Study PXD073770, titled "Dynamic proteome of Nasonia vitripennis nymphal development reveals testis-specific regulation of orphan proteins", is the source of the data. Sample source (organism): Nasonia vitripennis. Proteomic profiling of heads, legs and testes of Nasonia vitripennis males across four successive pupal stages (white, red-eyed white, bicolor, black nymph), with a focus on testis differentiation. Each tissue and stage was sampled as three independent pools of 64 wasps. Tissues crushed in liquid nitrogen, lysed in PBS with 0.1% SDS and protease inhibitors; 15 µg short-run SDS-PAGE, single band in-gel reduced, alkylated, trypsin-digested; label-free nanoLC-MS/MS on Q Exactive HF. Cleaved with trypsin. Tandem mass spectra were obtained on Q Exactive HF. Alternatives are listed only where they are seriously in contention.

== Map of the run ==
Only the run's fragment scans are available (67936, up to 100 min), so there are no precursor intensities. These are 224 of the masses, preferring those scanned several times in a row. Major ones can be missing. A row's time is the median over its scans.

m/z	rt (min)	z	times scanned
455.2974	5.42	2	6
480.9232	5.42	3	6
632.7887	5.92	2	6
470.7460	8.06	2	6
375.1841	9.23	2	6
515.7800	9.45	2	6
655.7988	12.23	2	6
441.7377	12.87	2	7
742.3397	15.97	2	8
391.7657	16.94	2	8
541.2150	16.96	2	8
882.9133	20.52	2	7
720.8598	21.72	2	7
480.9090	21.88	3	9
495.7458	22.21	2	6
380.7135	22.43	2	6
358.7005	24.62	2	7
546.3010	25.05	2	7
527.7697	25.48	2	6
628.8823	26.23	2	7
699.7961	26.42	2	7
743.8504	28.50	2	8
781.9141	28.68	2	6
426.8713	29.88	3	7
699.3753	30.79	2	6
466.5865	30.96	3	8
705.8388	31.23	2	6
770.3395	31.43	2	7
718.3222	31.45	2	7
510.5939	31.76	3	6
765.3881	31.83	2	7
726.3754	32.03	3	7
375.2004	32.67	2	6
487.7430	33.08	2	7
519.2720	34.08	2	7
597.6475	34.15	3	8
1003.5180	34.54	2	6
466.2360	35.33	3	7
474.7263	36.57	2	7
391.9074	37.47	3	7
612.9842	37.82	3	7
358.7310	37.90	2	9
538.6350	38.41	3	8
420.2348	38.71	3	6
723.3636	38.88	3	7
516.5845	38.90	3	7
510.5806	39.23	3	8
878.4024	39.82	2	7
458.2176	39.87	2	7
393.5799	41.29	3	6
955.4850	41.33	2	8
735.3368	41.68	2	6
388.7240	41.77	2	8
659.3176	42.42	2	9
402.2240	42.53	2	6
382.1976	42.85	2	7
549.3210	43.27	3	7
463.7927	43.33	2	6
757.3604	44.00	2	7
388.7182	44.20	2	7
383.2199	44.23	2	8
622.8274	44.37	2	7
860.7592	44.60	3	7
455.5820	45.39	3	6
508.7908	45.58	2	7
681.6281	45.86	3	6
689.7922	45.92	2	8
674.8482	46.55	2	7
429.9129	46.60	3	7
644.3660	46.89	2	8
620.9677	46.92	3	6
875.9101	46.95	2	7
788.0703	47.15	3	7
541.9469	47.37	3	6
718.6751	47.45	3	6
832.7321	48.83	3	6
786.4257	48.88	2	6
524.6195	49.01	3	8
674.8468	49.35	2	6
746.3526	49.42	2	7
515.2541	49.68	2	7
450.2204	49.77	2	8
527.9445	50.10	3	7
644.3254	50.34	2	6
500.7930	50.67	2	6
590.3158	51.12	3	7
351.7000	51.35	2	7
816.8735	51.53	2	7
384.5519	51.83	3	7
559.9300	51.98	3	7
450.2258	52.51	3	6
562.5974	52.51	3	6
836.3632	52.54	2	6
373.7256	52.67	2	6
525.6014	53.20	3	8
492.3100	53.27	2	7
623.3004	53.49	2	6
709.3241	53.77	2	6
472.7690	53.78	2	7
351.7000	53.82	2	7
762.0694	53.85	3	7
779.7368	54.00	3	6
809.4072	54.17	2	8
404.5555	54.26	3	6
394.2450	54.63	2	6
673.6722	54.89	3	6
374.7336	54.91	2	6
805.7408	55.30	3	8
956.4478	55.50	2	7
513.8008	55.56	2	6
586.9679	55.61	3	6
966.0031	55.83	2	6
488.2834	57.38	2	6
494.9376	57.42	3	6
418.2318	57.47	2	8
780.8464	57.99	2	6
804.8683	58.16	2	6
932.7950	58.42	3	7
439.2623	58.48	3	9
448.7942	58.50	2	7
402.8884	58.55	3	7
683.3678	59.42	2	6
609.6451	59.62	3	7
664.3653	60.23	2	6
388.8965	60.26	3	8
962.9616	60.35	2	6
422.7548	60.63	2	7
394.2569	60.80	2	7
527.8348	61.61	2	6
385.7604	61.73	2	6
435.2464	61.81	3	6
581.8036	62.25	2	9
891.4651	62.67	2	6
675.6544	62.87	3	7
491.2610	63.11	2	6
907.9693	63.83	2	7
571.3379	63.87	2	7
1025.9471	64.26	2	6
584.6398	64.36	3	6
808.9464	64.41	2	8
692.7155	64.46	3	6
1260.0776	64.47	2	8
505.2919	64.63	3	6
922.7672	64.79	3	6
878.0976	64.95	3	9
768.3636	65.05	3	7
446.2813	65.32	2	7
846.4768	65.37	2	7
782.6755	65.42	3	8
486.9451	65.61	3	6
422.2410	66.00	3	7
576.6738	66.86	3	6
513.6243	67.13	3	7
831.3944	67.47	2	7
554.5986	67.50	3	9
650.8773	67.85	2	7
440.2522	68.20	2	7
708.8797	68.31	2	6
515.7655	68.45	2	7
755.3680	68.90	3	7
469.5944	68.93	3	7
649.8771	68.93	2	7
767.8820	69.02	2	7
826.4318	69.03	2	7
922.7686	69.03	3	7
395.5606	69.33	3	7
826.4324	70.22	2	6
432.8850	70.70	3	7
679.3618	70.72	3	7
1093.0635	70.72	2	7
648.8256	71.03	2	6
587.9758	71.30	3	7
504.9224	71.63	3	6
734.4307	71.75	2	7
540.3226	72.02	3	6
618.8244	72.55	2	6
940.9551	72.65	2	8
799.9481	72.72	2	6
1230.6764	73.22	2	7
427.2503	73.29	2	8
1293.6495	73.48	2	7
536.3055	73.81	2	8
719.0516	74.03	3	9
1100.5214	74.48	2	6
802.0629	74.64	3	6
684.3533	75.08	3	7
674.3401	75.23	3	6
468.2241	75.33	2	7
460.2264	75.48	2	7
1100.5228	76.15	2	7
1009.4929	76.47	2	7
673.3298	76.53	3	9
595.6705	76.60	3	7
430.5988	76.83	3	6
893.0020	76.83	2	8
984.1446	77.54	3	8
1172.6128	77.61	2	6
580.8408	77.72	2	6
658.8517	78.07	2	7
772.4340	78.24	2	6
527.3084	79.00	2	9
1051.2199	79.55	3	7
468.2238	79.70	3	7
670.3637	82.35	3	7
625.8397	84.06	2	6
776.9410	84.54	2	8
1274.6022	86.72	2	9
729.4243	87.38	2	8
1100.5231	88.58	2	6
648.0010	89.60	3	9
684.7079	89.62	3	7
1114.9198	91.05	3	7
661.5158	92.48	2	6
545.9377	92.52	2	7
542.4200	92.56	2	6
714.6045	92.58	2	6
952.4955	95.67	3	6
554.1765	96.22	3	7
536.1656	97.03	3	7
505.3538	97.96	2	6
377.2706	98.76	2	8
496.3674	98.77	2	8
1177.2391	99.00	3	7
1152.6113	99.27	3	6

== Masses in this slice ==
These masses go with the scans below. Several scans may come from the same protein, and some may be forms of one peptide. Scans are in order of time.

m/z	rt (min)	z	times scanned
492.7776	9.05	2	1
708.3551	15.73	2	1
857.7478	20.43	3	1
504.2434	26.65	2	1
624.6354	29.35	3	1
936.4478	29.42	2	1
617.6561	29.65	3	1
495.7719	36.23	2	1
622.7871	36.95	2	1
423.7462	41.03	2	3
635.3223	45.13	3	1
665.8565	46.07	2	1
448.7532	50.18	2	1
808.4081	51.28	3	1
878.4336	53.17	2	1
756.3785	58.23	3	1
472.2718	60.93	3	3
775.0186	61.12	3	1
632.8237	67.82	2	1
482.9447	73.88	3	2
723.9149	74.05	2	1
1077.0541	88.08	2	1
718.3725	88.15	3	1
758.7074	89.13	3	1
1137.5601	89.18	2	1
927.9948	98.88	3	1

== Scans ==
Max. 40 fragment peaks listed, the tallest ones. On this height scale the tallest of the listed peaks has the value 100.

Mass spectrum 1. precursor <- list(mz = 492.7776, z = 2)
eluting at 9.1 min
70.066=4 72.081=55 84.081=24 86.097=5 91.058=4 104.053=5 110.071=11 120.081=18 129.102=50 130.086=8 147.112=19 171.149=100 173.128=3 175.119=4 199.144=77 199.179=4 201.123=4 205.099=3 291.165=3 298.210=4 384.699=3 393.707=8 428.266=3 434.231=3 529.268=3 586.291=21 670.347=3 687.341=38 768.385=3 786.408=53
Match: VVVTGTHSGK
Probability: 99%
Protein: Phospholipid-transporting ATPase (A0A7M7LU26)
Annotation:
ion	m/z
y1	147.112
y3	291.165
y5	529.268
y6	586.291
y7	687.341
y8	786.408
y8 2+	393.707
b2	199.144
b3	298.210
y1-H2O	129.102
y1-NH3	130.086
y8-H2O 2+	384.699
y9-H2O 2+	434.231
a2	171.149
VT-CO internal	173.128
VT internal	201.123
imm V	72.081
imm K-NH3	84.081
imm H	110.071

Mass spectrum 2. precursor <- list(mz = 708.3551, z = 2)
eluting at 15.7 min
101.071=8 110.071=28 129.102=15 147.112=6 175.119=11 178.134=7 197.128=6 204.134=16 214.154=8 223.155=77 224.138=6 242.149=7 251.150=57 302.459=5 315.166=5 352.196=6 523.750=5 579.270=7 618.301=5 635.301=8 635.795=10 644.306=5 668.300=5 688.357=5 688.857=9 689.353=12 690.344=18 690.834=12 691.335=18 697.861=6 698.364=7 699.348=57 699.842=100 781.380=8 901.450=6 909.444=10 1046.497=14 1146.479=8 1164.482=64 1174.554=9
Match: unknown

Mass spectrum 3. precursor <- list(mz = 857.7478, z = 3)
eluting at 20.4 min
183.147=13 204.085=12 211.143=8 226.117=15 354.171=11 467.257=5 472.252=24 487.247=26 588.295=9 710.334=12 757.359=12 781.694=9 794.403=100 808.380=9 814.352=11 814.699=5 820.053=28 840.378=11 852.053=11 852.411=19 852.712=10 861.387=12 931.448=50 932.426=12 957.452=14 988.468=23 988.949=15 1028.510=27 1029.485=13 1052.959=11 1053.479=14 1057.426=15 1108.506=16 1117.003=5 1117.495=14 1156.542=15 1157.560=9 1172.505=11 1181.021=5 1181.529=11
Match: LPQQENPTNQQHQATQQQPAER
Probability: 90%
Protein: Myosin-I heavy chain (A0A7M7QET2)
Annotation:
ion	m/z
y4	472.252
y9	1028.510
y16 2+	931.448
y17 2+	988.468
y19 2+	1117.003
y21 3+	820.053
b2	211.143
b4	467.257
b6	710.334
y19-NH3 2+	1108.506
a2	183.147

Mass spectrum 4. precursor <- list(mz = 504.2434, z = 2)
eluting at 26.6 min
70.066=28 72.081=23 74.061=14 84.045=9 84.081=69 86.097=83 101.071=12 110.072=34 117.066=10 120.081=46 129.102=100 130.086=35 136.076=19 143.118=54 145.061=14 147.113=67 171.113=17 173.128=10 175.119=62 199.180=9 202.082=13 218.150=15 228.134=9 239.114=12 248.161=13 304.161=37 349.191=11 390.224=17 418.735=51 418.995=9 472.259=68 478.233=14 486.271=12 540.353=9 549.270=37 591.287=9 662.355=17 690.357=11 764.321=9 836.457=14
Match: GSSNLAEMAK
Probability: 99%
Protein: Lambda-crystallin (100116345, A0A7M7G2J4)
Annotation:
ion	m/z
y1	147.113
y2	218.150
y3	349.191
y4	478.233
y5	549.270
y6	662.355
b2	145.061
y1-H2O	129.102
y1-NH3	130.086
a2	117.066
imm E-H2O	84.045
imm K-NH3	84.081
imm L/I	86.097

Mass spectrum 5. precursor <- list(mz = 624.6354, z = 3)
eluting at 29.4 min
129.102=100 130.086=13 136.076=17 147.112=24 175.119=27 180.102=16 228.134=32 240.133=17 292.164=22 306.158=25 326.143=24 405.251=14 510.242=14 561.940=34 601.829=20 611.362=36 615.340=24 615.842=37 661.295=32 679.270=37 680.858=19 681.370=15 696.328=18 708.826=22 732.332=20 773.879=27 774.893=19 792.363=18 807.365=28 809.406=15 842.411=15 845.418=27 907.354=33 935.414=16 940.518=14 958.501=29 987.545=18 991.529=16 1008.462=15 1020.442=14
Match: STHLQELQQKEDEMR
Probability: 99%
Protein: Septin (A0A7M7Q455)
Annotation:
ion	m/z
y1	175.119
y2	306.158
y5	679.270
y6	807.365
y7	935.414
y12 2+	773.879
y13 2+	842.411
y13 3+	561.940
b3	326.143
b6	696.328
b7	809.406
y11-NH3 2+	708.826
Apparently also in the isolation window: YKIIAPAAC(+57.02)DK (2+, m/z 625.33): y1 147.112, b2 292.164, b3 405.251, y6 661.295, y7 732.332, y8 845.418, y9 958.501

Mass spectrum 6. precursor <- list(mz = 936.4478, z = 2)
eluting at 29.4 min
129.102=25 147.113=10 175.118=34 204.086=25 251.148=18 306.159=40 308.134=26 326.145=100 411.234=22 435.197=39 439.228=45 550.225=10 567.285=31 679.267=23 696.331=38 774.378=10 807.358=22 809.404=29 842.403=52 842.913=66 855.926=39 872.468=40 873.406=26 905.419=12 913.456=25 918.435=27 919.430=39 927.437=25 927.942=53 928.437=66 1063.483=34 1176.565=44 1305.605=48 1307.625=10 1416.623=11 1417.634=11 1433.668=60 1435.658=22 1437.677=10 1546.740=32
The same neutral mass as scan 5, in a different charge state and at about the same time. The peaks in common include scan 5's b3, b6, b7, y1, y2, y5, y6 and y13 2+.
Match: STHLQELQQKEDEMR
Probability: 99%
Protein: Septin (A0A7M7Q455)
Annotation:
ion	m/z
y1	175.118
y2	306.159
y3	435.197
y4	550.225
y5	679.267
y6	807.358
y8	1063.483
y9	1176.565
y10	1305.605
y11	1433.668
y12	1546.740
y13 2+	842.403
b3	326.145
b4	439.228
b5	567.285
b6	696.331
b7	809.404
b12	1437.677
y11-NH3	1416.623
b3-H2O	308.134
a4	411.234
p-H2O 2+	927.437
p-NH3 2+	927.942
HL internal	251.148
p-NH3 2+ isotope	928.437
y11-NH3 isotope	1417.634

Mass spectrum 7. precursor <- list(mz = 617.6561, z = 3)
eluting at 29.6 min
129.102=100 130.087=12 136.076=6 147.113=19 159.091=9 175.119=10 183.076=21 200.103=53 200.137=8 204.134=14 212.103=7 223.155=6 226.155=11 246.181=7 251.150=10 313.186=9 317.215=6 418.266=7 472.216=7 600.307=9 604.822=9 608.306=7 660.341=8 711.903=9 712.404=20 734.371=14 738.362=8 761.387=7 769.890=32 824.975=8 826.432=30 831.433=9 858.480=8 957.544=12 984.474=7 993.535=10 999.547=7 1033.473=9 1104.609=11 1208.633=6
Match: AQIAMQSQSHHTLTLGK
Probability: 99%
Protein: Septin (A0A7M7Q455)
Annotation:
ion	m/z
y1	147.113
y2	204.134
y3	317.215
y4	418.266
y11	1208.633
y11 2+	604.822
y13 2+	734.371
y14 2+	769.890
y15 2+	826.432
b2	200.103
b3	313.186
y1-H2O	129.102
y1-NH3	130.087
y12-NH3 2+	660.341
b2-NH3	183.076

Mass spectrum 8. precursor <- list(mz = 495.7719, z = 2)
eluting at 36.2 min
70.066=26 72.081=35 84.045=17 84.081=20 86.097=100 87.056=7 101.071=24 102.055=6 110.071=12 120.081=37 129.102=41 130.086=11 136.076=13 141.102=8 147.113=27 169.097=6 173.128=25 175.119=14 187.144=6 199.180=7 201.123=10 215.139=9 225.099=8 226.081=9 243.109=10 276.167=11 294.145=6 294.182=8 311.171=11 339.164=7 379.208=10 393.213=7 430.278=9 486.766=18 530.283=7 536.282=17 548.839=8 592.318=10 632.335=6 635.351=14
Match: QNIVNQFK
Probability: 99%
Protein: Aminoacyl-transfer RNA synthetases class-II family profile domain-containing protein (A0A7M7G5B3)
Annotation:
ion	m/z
y1	147.113
y2	294.182
y4	536.282
y5	635.351
b2	243.109
y1-H2O	129.102
y1-NH3	130.086
b2-H2O	225.099
b2-NH3	226.081
b3-NH3	339.164
a1	101.071
p-H2O 2+	486.766
imm V	72.081
imm Q-NH3	84.045
imm K-NH3	84.081
imm L/I	86.097
imm N	87.056
imm F	120.081

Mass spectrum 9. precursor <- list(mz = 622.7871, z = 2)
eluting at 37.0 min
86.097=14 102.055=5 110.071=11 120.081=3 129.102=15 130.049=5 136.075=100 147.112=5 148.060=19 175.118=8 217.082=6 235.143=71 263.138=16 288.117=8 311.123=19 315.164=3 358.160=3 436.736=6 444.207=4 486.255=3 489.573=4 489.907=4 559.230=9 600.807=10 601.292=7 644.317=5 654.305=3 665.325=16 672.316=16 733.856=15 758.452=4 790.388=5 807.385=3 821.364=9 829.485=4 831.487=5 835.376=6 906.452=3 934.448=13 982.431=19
Match: YVADKEDIYE
Probability: 90%
Protein: Acyl carrier protein (100115043, A0A7M6W5Q3)
Annotation:
ion	m/z
y1	148.060
y2	311.123
y8	982.431
b2	263.138
b7	821.364
b8	934.448
y1-H2O	130.049
a2	235.143
a8	906.452
ADK internal	315.164
EDI internal	358.160
ADKE internal	444.207
KEDI internal	486.255
imm L/I	86.097
imm E	102.055
imm Y	136.075

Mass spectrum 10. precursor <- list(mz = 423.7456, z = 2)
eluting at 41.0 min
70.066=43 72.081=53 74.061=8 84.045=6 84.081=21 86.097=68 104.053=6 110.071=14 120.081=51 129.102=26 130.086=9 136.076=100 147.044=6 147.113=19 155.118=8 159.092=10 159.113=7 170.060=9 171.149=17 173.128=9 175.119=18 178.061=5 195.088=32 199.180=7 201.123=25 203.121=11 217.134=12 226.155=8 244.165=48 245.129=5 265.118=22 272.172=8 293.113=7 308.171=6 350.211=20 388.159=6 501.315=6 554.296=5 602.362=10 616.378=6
Match: FPTNVIR
Probability: 95%
Protein: Phospholipid-transporting ATPase (A0A7M7LU26)
Annotation:
ion	m/z
y1	175.119
y4	501.315
y5	602.362
y6 2+	350.211
b2	245.129
a2	217.134
imm P	70.066
imm V	72.081
imm T	74.061
imm L/I	86.097
imm F	120.081

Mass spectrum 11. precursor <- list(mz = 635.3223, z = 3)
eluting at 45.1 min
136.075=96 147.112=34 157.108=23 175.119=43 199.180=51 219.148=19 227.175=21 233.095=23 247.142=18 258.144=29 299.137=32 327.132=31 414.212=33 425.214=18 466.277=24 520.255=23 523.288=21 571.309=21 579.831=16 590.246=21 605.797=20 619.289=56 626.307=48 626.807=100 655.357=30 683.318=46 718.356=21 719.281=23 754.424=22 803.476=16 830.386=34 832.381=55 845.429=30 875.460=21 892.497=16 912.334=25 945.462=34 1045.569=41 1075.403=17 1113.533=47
Match: LYHIQVSNDNVDEVEK picked at isotope +2
Probability: 80%
Protein: Aminoacyl-transfer RNA synthetases class-II family profile domain-containing protein (A0A7M7G5B3), if the peptide is right
Annotation:
ion	m/z
y1	147.112
y5	619.289
y6	718.356
b3	414.212
b5	655.357
b6	754.424
y2-H2O	258.144
imm Y	136.075

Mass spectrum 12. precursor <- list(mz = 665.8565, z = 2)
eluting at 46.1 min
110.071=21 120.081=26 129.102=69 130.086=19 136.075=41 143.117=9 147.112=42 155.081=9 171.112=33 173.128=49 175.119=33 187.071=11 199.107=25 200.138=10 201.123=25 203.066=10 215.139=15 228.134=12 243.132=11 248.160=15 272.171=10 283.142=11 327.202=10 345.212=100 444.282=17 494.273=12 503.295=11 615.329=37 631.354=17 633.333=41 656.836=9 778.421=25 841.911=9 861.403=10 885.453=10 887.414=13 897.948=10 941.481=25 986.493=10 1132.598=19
Match: TPGGAQEFVVPTK
Probability: 99%
Protein: Aminoacyl-transfer RNA synthetases class-II family profile domain-containing protein (A0A7M7G5B3)
Annotation:
ion	m/z
y1	147.112
y2	248.160
y3	345.212
y4	444.282
y11	1132.598
y12 2+	615.329
b2	199.107
b10	986.493
y1-H2O	129.102
y1-NH3	130.086
y3-H2O	327.202
a2	171.112
a3	228.134
PG internal	155.081
PGGA internal	283.142
imm F	120.081

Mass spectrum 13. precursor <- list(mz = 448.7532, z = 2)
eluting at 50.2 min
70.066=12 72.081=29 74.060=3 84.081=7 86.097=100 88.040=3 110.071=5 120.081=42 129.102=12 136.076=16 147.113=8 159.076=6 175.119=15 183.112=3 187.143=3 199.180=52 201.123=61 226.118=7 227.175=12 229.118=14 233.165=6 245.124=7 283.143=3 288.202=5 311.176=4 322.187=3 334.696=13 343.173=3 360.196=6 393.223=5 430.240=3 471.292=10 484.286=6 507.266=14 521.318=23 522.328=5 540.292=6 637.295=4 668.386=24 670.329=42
Match: LIYFNAR
Probability: 55%
Protein: glutathione transferase (100120287, A0A7M7T939), if the peptide is right
Annotation:
ion	m/z
y1	175.119
y3	360.196
y4	507.266
y5	670.329
b2	227.175
y3-NH3	343.173
a2	199.180
imm L/I	86.097
imm F	120.081
imm Y	136.076

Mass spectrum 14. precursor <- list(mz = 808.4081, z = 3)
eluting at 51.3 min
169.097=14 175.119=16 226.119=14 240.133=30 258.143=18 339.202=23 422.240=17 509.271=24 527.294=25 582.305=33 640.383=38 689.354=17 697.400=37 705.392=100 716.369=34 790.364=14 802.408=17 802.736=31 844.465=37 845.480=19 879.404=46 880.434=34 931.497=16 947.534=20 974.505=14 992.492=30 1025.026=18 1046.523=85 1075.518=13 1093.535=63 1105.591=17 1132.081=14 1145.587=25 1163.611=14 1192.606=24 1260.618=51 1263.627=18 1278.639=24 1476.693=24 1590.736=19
Match: RLEQIGFSDVDSENKPVSFQK
Probability: 99%
Protein: Septin (A0A7M7Q455)
Annotation:
ion	m/z
y3	422.240
y4	509.271
y6	705.392
y8	947.534
y10	1163.611
y10 2+	582.305
y11	1278.639
y12 2+	689.354
b4	527.294
b5	640.383
b6	697.400
b7	844.465
b8	931.497
b9	1046.523
b10	1145.587
b11	1260.618
b13	1476.693
b14	1590.736
y2-NH3	258.143
b18-H2O 2+	992.492
p-H2O 3+	802.408
p-NH3 3+	802.736

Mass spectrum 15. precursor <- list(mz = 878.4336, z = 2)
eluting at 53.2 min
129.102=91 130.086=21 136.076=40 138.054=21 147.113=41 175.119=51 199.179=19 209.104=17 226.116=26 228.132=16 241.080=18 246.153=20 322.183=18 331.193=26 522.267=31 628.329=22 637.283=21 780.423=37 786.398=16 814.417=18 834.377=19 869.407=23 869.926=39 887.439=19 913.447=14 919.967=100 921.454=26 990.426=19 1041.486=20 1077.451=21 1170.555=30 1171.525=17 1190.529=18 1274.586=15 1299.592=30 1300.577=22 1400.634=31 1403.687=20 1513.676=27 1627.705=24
Match: KNLTEEQYLDFEAR
Probability: 99%
Protein: Phospholipid-transporting ATPase (A0A7M7LU26)
Annotation:
ion	m/z
y1	175.119
y2	246.153
y4	522.267
y5	637.283
y7	913.447
y8	1041.486
y9	1170.555
y10	1299.592
y11	1400.634
b2-NH3	226.116
p-NH3 2+	869.926
imm Y	136.076

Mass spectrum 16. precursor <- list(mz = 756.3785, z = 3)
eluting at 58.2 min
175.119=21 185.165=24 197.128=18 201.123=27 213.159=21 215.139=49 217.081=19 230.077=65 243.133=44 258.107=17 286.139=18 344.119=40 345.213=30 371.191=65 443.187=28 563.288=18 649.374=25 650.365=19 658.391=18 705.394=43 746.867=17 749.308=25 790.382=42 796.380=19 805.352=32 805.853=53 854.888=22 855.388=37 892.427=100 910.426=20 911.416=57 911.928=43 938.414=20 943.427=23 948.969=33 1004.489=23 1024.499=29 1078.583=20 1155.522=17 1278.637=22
Match: LEQIGFSDVDSENKPVSFQK
Probability: 90%
Protein: Septin (A0A7M7Q455)
Annotation:
ion	m/z
y6	705.394
y11	1278.637
y13 2+	746.867
y14 2+	790.382
y16 2+	892.427
y17 2+	948.969
b2	243.133
b3	371.191
y18-NH3 2+	1004.489
a2	215.139
Apparently also in the isolation window: NDNVLVLC(+57.02)ETYHQDMSPTK (3+, m/z 755.34): b2 230.077, b3 344.119, y3 345.213, b4 443.187, y5 563.288, y8 943.427

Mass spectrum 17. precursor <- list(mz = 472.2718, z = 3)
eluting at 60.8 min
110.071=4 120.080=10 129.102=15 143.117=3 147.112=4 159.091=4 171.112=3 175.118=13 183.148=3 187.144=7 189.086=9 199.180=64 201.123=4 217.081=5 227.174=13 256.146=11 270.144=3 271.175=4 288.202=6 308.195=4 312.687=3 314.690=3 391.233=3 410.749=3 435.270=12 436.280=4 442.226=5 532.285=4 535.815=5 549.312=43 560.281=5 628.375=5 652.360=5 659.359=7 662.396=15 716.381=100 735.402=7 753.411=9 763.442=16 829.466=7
Match: SEKPPLTLNFIR
Probability: 99%
Protein: Acyl carrier protein (100115043, A0A7M6W5Q3)
Annotation:
ion	m/z
y1	175.118
y2	288.202
y3	435.270
y4	549.312
y5	662.396
y6	763.442
y9 2+	535.815
b2	217.081
b4	442.226
b5 2+	270.144
b6	652.360
b7	753.411
y2-NH3	271.175
y4-NH3	532.285
b7-H2O	735.402
a2	189.086
PPL internal	308.195
imm F	120.080

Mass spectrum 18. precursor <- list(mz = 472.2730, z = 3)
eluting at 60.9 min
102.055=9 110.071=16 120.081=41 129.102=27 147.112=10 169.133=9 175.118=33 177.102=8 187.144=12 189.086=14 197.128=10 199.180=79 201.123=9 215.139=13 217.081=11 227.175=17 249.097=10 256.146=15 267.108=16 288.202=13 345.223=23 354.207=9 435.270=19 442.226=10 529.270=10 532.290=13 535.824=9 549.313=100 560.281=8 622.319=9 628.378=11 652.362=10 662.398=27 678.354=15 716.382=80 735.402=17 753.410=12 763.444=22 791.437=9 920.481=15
The same precursor as scan 17 and at about the same time. Shared peaks include that scan's b7, y1, y2, y3, y4, y5, y6 and y9 2+.
Match: SEKPPLTLNFIR
Probability: 99%
Protein: Acyl carrier protein (100115043, A0A7M6W5Q3)
Annotation:
ion	m/z
y1	175.118
y2	288.202
y3	435.270
y4	549.313
y5	662.398
y6	763.444
y9 2+	535.824
b2	217.081
b4	442.226
b6	652.362
b7	753.410
y4-NH3	532.290
b7-H2O	735.402
a2	189.086
LT-CO internal	187.144
LT-H2O internal	197.128
LT internal	215.139
imm E	102.055
imm F	120.081

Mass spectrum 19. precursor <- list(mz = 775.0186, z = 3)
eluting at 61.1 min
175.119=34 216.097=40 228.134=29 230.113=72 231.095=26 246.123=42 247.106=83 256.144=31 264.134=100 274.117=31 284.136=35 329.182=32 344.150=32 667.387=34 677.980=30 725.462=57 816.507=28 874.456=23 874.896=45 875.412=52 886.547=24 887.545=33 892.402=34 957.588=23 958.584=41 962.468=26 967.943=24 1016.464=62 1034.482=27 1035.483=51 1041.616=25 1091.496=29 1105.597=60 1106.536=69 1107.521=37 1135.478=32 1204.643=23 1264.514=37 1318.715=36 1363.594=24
Match: QYPWGTVQVENESHC(+57.02)DFVK
Probability: 90%
Protein: Septin (A0A7M7Q455)
Annotation:
ion	m/z
y7	892.402
y9	1135.478
y10	1264.514
y11	1363.594
y15 2+	874.896
y16 2+	967.943
y17 2+	1016.464
y17 3+	677.980
b2-H2O	274.117
a2	264.134
Apparently also in the isolation window: SGALLAC(+57.02)GIVNC(+57.02)GVR (2+, m/z 773.89): y1 175.119, b3 216.097, b4 329.182, y8 874.456, y9 1034.482

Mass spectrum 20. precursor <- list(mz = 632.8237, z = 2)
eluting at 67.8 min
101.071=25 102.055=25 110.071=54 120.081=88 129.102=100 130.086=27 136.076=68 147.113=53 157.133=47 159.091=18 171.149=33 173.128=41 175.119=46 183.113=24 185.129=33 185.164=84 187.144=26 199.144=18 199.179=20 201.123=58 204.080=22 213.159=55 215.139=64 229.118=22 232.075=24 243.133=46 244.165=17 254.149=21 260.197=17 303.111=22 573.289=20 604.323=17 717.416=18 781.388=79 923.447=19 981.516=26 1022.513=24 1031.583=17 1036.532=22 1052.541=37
Match: LDSDAQLFDIK
Probability: 90%
Protein: Phospholipid-transporting ATPase (A0A7M7LU26)
Annotation:
ion	m/z
y1	147.113
y2	260.197
y9	1036.532
b2	229.118
y1-H2O	129.102
y1-NH3	130.086
a2	201.123
imm Q	101.071
imm F	120.081

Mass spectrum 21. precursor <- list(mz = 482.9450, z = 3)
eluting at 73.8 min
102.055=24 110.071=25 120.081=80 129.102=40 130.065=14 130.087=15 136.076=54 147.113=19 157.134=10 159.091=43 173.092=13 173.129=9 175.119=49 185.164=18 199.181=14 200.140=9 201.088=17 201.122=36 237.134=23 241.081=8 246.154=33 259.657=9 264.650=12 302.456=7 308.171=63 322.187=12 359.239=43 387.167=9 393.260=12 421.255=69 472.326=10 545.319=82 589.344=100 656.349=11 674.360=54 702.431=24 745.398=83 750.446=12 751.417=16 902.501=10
Match: VHAIPAIAEWIAR
Probability: 99%
Protein: glutathione transferase (100120287, A0A7M7T939)
Annotation:
ion	m/z
y1	175.119
y2	246.154
y3	359.239
y4	545.319
y5	674.360
y6	745.398
b2	237.134
b3	308.171
b4	421.255
b5 2+	259.657
b6	589.344
b7	702.431
b9	902.501
y4-NH3 2+	264.650
y5-H2O	656.349
a4	393.260
AE-CO internal	173.092
AE internal	201.088
HAI internal	322.187
AEW internal	387.167
imm E	102.055
imm H	110.071
imm W	159.091

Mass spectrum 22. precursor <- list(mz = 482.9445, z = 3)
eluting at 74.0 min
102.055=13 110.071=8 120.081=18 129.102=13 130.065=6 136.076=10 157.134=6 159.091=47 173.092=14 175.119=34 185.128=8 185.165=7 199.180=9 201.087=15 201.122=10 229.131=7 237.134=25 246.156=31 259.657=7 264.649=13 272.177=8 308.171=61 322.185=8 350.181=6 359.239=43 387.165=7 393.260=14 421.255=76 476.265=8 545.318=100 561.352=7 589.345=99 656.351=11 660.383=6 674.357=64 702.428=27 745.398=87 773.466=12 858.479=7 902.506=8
The same precursor as scan 21 and at about the same time. Shared peaks include scan 21's b7, b9, y1, y2, y3, y4, y5 and y6.
Match: VHAIPAIAEWIAR
Probability: 99%
Protein: glutathione transferase (100120287, A0A7M7T939)
Annotation:
ion	m/z
y1	175.119
y2	246.156
y3	359.239
y4	545.318
y5	674.357
y6	745.398
y7	858.479
b2	237.134
b3	308.171
b4	421.255
b5 2+	259.657
b6	589.345
b7	702.428
b8	773.466
b9	902.506
y2-NH3	229.131
y4-NH3 2+	264.649
y5-H2O	656.351
a4	393.260
a6	561.352
AI-CO internal	157.134
AE-CO internal	173.092
AI internal	185.128
AE internal	201.087
HAI internal	322.185
AEW internal	387.165
imm E	102.055
imm H	110.071
imm W	159.091

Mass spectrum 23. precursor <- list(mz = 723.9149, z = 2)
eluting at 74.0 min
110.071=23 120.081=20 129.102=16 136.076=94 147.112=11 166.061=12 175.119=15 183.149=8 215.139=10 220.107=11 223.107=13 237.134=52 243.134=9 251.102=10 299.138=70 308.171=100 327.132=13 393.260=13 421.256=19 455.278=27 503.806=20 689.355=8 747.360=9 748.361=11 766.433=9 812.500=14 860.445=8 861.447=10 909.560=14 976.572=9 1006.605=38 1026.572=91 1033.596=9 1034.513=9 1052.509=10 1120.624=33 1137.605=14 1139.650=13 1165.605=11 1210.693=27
Same neutral mass as scan 21, at another charge and at about the same time. The peaks in common include that scan's b2, b3, b4 and y1.
Match: VHAIPAIAEWIAR
Probability: 90%
Protein: glutathione transferase (100120287, A0A7M7T939)
Annotation:
ion	m/z
y1	175.119
y9	1026.572
y10	1139.650
y11	1210.693
b2	237.134
b3	308.171
b4	421.256
a4	393.260
imm H	110.071
Apparently also in the isolation window: YYSGPLTYEILK (2+, m/z 723.88): y1 147.112, b2 327.132, y6 766.433, y8 976.572, y9 1033.596, y10 1120.624

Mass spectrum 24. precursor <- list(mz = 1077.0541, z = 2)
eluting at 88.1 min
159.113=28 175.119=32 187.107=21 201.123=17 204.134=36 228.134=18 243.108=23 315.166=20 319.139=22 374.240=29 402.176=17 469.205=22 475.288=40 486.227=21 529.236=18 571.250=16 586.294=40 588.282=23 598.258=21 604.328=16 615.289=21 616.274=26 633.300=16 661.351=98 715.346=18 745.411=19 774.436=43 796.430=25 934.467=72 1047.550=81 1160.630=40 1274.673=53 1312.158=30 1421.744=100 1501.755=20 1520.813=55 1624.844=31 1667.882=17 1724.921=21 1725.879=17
Match: SVQNGFVFNILC(+57.02)IGETGLGK
Probability: 99%
Protein: Septin (A0A7M7Q455)
Annotation:
ion	m/z
y2	204.134
y4	374.240
y5	475.288
y6	604.328
y7	661.351
y8	774.436
y9	934.467
y10	1047.550
y11	1160.630
y12	1274.673
y13	1421.744
y14	1520.813
y15	1667.882
b2	187.107
b3	315.166
b5	486.227
b6	633.300
b5-NH3	469.205
b6-H2O	615.289
b6-NH3	616.274
b7-NH3	715.346
a2	159.113
VQ internal	228.134
QN internal	243.108
NGF internal	319.139

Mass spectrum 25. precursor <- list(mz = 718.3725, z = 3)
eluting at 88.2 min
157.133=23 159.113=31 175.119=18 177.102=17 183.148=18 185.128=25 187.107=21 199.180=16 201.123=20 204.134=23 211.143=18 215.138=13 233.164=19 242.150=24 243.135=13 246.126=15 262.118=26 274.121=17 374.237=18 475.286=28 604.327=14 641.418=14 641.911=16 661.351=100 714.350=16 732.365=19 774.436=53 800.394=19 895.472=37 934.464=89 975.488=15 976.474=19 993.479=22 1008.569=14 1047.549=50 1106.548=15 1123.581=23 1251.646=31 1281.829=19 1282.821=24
The same neutral mass as scan 24, at another charge and at about the same time. Shared peaks include that scan's y2, y4, y5, y6, y7, y8, y9 and y10.
Match: SVQNGFVFNILC(+57.02)IGETGLGK
Probability: 99%
Protein: Septin (A0A7M7Q455)
Annotation:
ion	m/z
y2	204.134
y3 2+	159.113
y4	374.237
y5	475.286
y6	604.327
y7	661.351
y8	774.436
y9	934.464
y10	1047.549
b2	187.107
b7	732.365
b9	993.479
y18-NH3 2+	975.488
b7-H2O	714.350
LC(+57.02)-CO internal	246.126
FN internal	262.118
LC(+57.02) internal	274.121

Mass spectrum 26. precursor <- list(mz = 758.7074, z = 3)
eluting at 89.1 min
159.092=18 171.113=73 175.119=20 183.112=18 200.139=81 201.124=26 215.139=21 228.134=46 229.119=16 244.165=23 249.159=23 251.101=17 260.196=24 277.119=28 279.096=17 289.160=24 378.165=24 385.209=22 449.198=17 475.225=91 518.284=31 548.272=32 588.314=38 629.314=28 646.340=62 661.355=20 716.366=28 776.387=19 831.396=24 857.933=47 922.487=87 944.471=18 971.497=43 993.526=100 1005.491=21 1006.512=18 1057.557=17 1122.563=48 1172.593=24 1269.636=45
Match: AVVDYIDTQFEAYLQEELK
Probability: 99%
Protein: Septin (A0A7M7Q455)
Annotation:
ion	m/z
y2	260.196
y4	518.284
y5	646.340
y7	922.487
y8	993.526
y9	1122.563
y10	1269.636
b2	171.113
b4	385.209
b5	548.272
b6	661.355
b7	776.387
b9	1005.491
y5-NH3	629.314
ID-CO internal	201.124
ID internal	229.119
DY-CO internal	251.101
FE internal	277.119
DY internal	279.096
VDY internal	378.165

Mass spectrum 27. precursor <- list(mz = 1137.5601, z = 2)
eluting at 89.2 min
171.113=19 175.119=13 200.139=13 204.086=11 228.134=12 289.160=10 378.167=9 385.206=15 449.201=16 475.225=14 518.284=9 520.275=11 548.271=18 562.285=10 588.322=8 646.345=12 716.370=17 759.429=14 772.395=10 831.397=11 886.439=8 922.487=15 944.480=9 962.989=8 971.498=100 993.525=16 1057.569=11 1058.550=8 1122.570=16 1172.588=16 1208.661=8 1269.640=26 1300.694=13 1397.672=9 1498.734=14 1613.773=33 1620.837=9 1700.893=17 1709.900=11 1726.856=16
The same neutral mass as scan 26, at another charge and at about the same time. Shared peaks include scan 26's b4, b5, y4, y5, y7, y8, y9 and y10.
Match: AVVDYIDTQFEAYLQEELK
Probability: 99%
Protein: Septin (A0A7M7Q455)
Annotation:
ion	m/z
y4	518.284
y5	646.345
y6	759.429
y7	922.487
y8	993.525
y9	1122.570
y10	1269.640
y12	1498.734
y13	1613.773
y14	1726.856
b2	171.113
b4	385.206
b5	548.271
a5	520.275
VDY internal	378.167

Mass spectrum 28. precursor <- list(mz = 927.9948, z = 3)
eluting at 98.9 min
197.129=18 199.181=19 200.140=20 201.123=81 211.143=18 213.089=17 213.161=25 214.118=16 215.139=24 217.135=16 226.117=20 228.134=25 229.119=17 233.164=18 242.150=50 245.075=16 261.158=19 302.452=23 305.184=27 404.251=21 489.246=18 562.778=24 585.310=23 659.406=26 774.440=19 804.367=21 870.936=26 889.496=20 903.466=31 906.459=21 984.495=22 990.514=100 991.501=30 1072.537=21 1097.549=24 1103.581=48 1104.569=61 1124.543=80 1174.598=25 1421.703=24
Match: none found

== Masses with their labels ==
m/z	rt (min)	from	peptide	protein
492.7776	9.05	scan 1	VVVTGTHSGK	Phospholipid-transporting ATPase (A0A7M7LU26)
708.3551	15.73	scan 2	unknown	-
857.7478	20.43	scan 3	LPQQENPTNQQHQATQQQPAER	Myosin-I heavy chain (A0A7M7QET2)
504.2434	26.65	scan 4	GSSNLAEMAK	Lambda-crystallin (A0A7M7G2J4)
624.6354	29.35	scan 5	STHLQELQQKEDEMR	Septin (A0A7M7Q455)
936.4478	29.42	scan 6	STHLQELQQKEDEMR	Septin (A0A7M7Q455)
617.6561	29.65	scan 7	AQIAMQSQSHHTLTLGK	Septin (A0A7M7Q455)
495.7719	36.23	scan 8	QNIVNQFK	Aminoacyl-transfer RNA synthetases class-II family profile domain-containing protein (A0A7M7G5B3)
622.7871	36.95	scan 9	YVADKEDIYE	Acyl carrier protein (A0A7M6W5Q3)
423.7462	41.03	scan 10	FPTNVIR	Phospholipid-transporting ATPase (A0A7M7LU26)
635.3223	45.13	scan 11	LYHIQVSNDNVDEVEK picked at isotope +2 (uncertain)	Aminoacyl-transfer RNA synthetases class-II family profile domain-containing protein (A0A7M7G5B3), if the peptide is right
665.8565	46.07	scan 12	TPGGAQEFVVPTK	Aminoacyl-transfer RNA synthetases class-II family profile domain-containing protein (A0A7M7G5B3)
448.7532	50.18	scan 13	LIYFNAR (uncertain)	glutathione transferase (A0A7M7T939), if the peptide is right
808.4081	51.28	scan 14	RLEQIGFSDVDSENKPVSFQK	Septin (A0A7M7Q455)
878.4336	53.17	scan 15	KNLTEEQYLDFEAR	Phospholipid-transporting ATPase (A0A7M7LU26)
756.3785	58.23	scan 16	LEQIGFSDVDSENKPVSFQK	Septin (A0A7M7Q455)
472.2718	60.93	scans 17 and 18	SEKPPLTLNFIR	Acyl carrier protein (A0A7M6W5Q3)
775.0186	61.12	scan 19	QYPWGTVQVENESHC(+57.02)DFVK	Septin (A0A7M7Q455)
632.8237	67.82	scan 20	LDSDAQLFDIK	Phospholipid-transporting ATPase (A0A7M7LU26)
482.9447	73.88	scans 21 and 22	VHAIPAIAEWIAR	glutathione transferase (A0A7M7T939)
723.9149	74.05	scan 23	VHAIPAIAEWIAR	glutathione transferase (A0A7M7T939)
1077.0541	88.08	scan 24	SVQNGFVFNILC(+57.02)IGETGLGK	Septin (A0A7M7Q455)
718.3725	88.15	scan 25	SVQNGFVFNILC(+57.02)IGETGLGK	Septin (A0A7M7Q455)
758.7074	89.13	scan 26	AVVDYIDTQFEAYLQEELK	Septin (A0A7M7Q455)
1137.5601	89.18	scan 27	AVVDYIDTQFEAYLQEELK	Septin (A0A7M7Q455)
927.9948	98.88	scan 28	unknown	-

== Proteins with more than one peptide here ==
- Scans 1, 10, 15 and 20: 4 peptides of Phospholipid-transporting ATPase (A0A7M7LU26). These scans cover residues 95-101, 254-264, 483-492 and 672-685 of its 1114 residues.
- Scans 5, 6, 7, 14, 16, 19, 24, 25, 26 and 27: 7 peptides of Septin (A0A7M7Q455). These scans cover residues 37-56, 118-136, 256-274, 303-323, 330-344 and 402-418 of its 422 residues.
- Scans 8 and 12: 2 peptides of Aminoacyl-transfer RNA synthetases class-II family profile domain-containing protein (A0A7M7G5B3). These scans cover residues 235-247 and 433-440 of its 649 residues. Scan 11 may belong here too.
- Scans 9, 17 and 18: 2 peptides of Acyl carrier protein (100115043, A0A7M6W5Q3). These scans cover residues 96-107 and 174-183 of its 183 residues.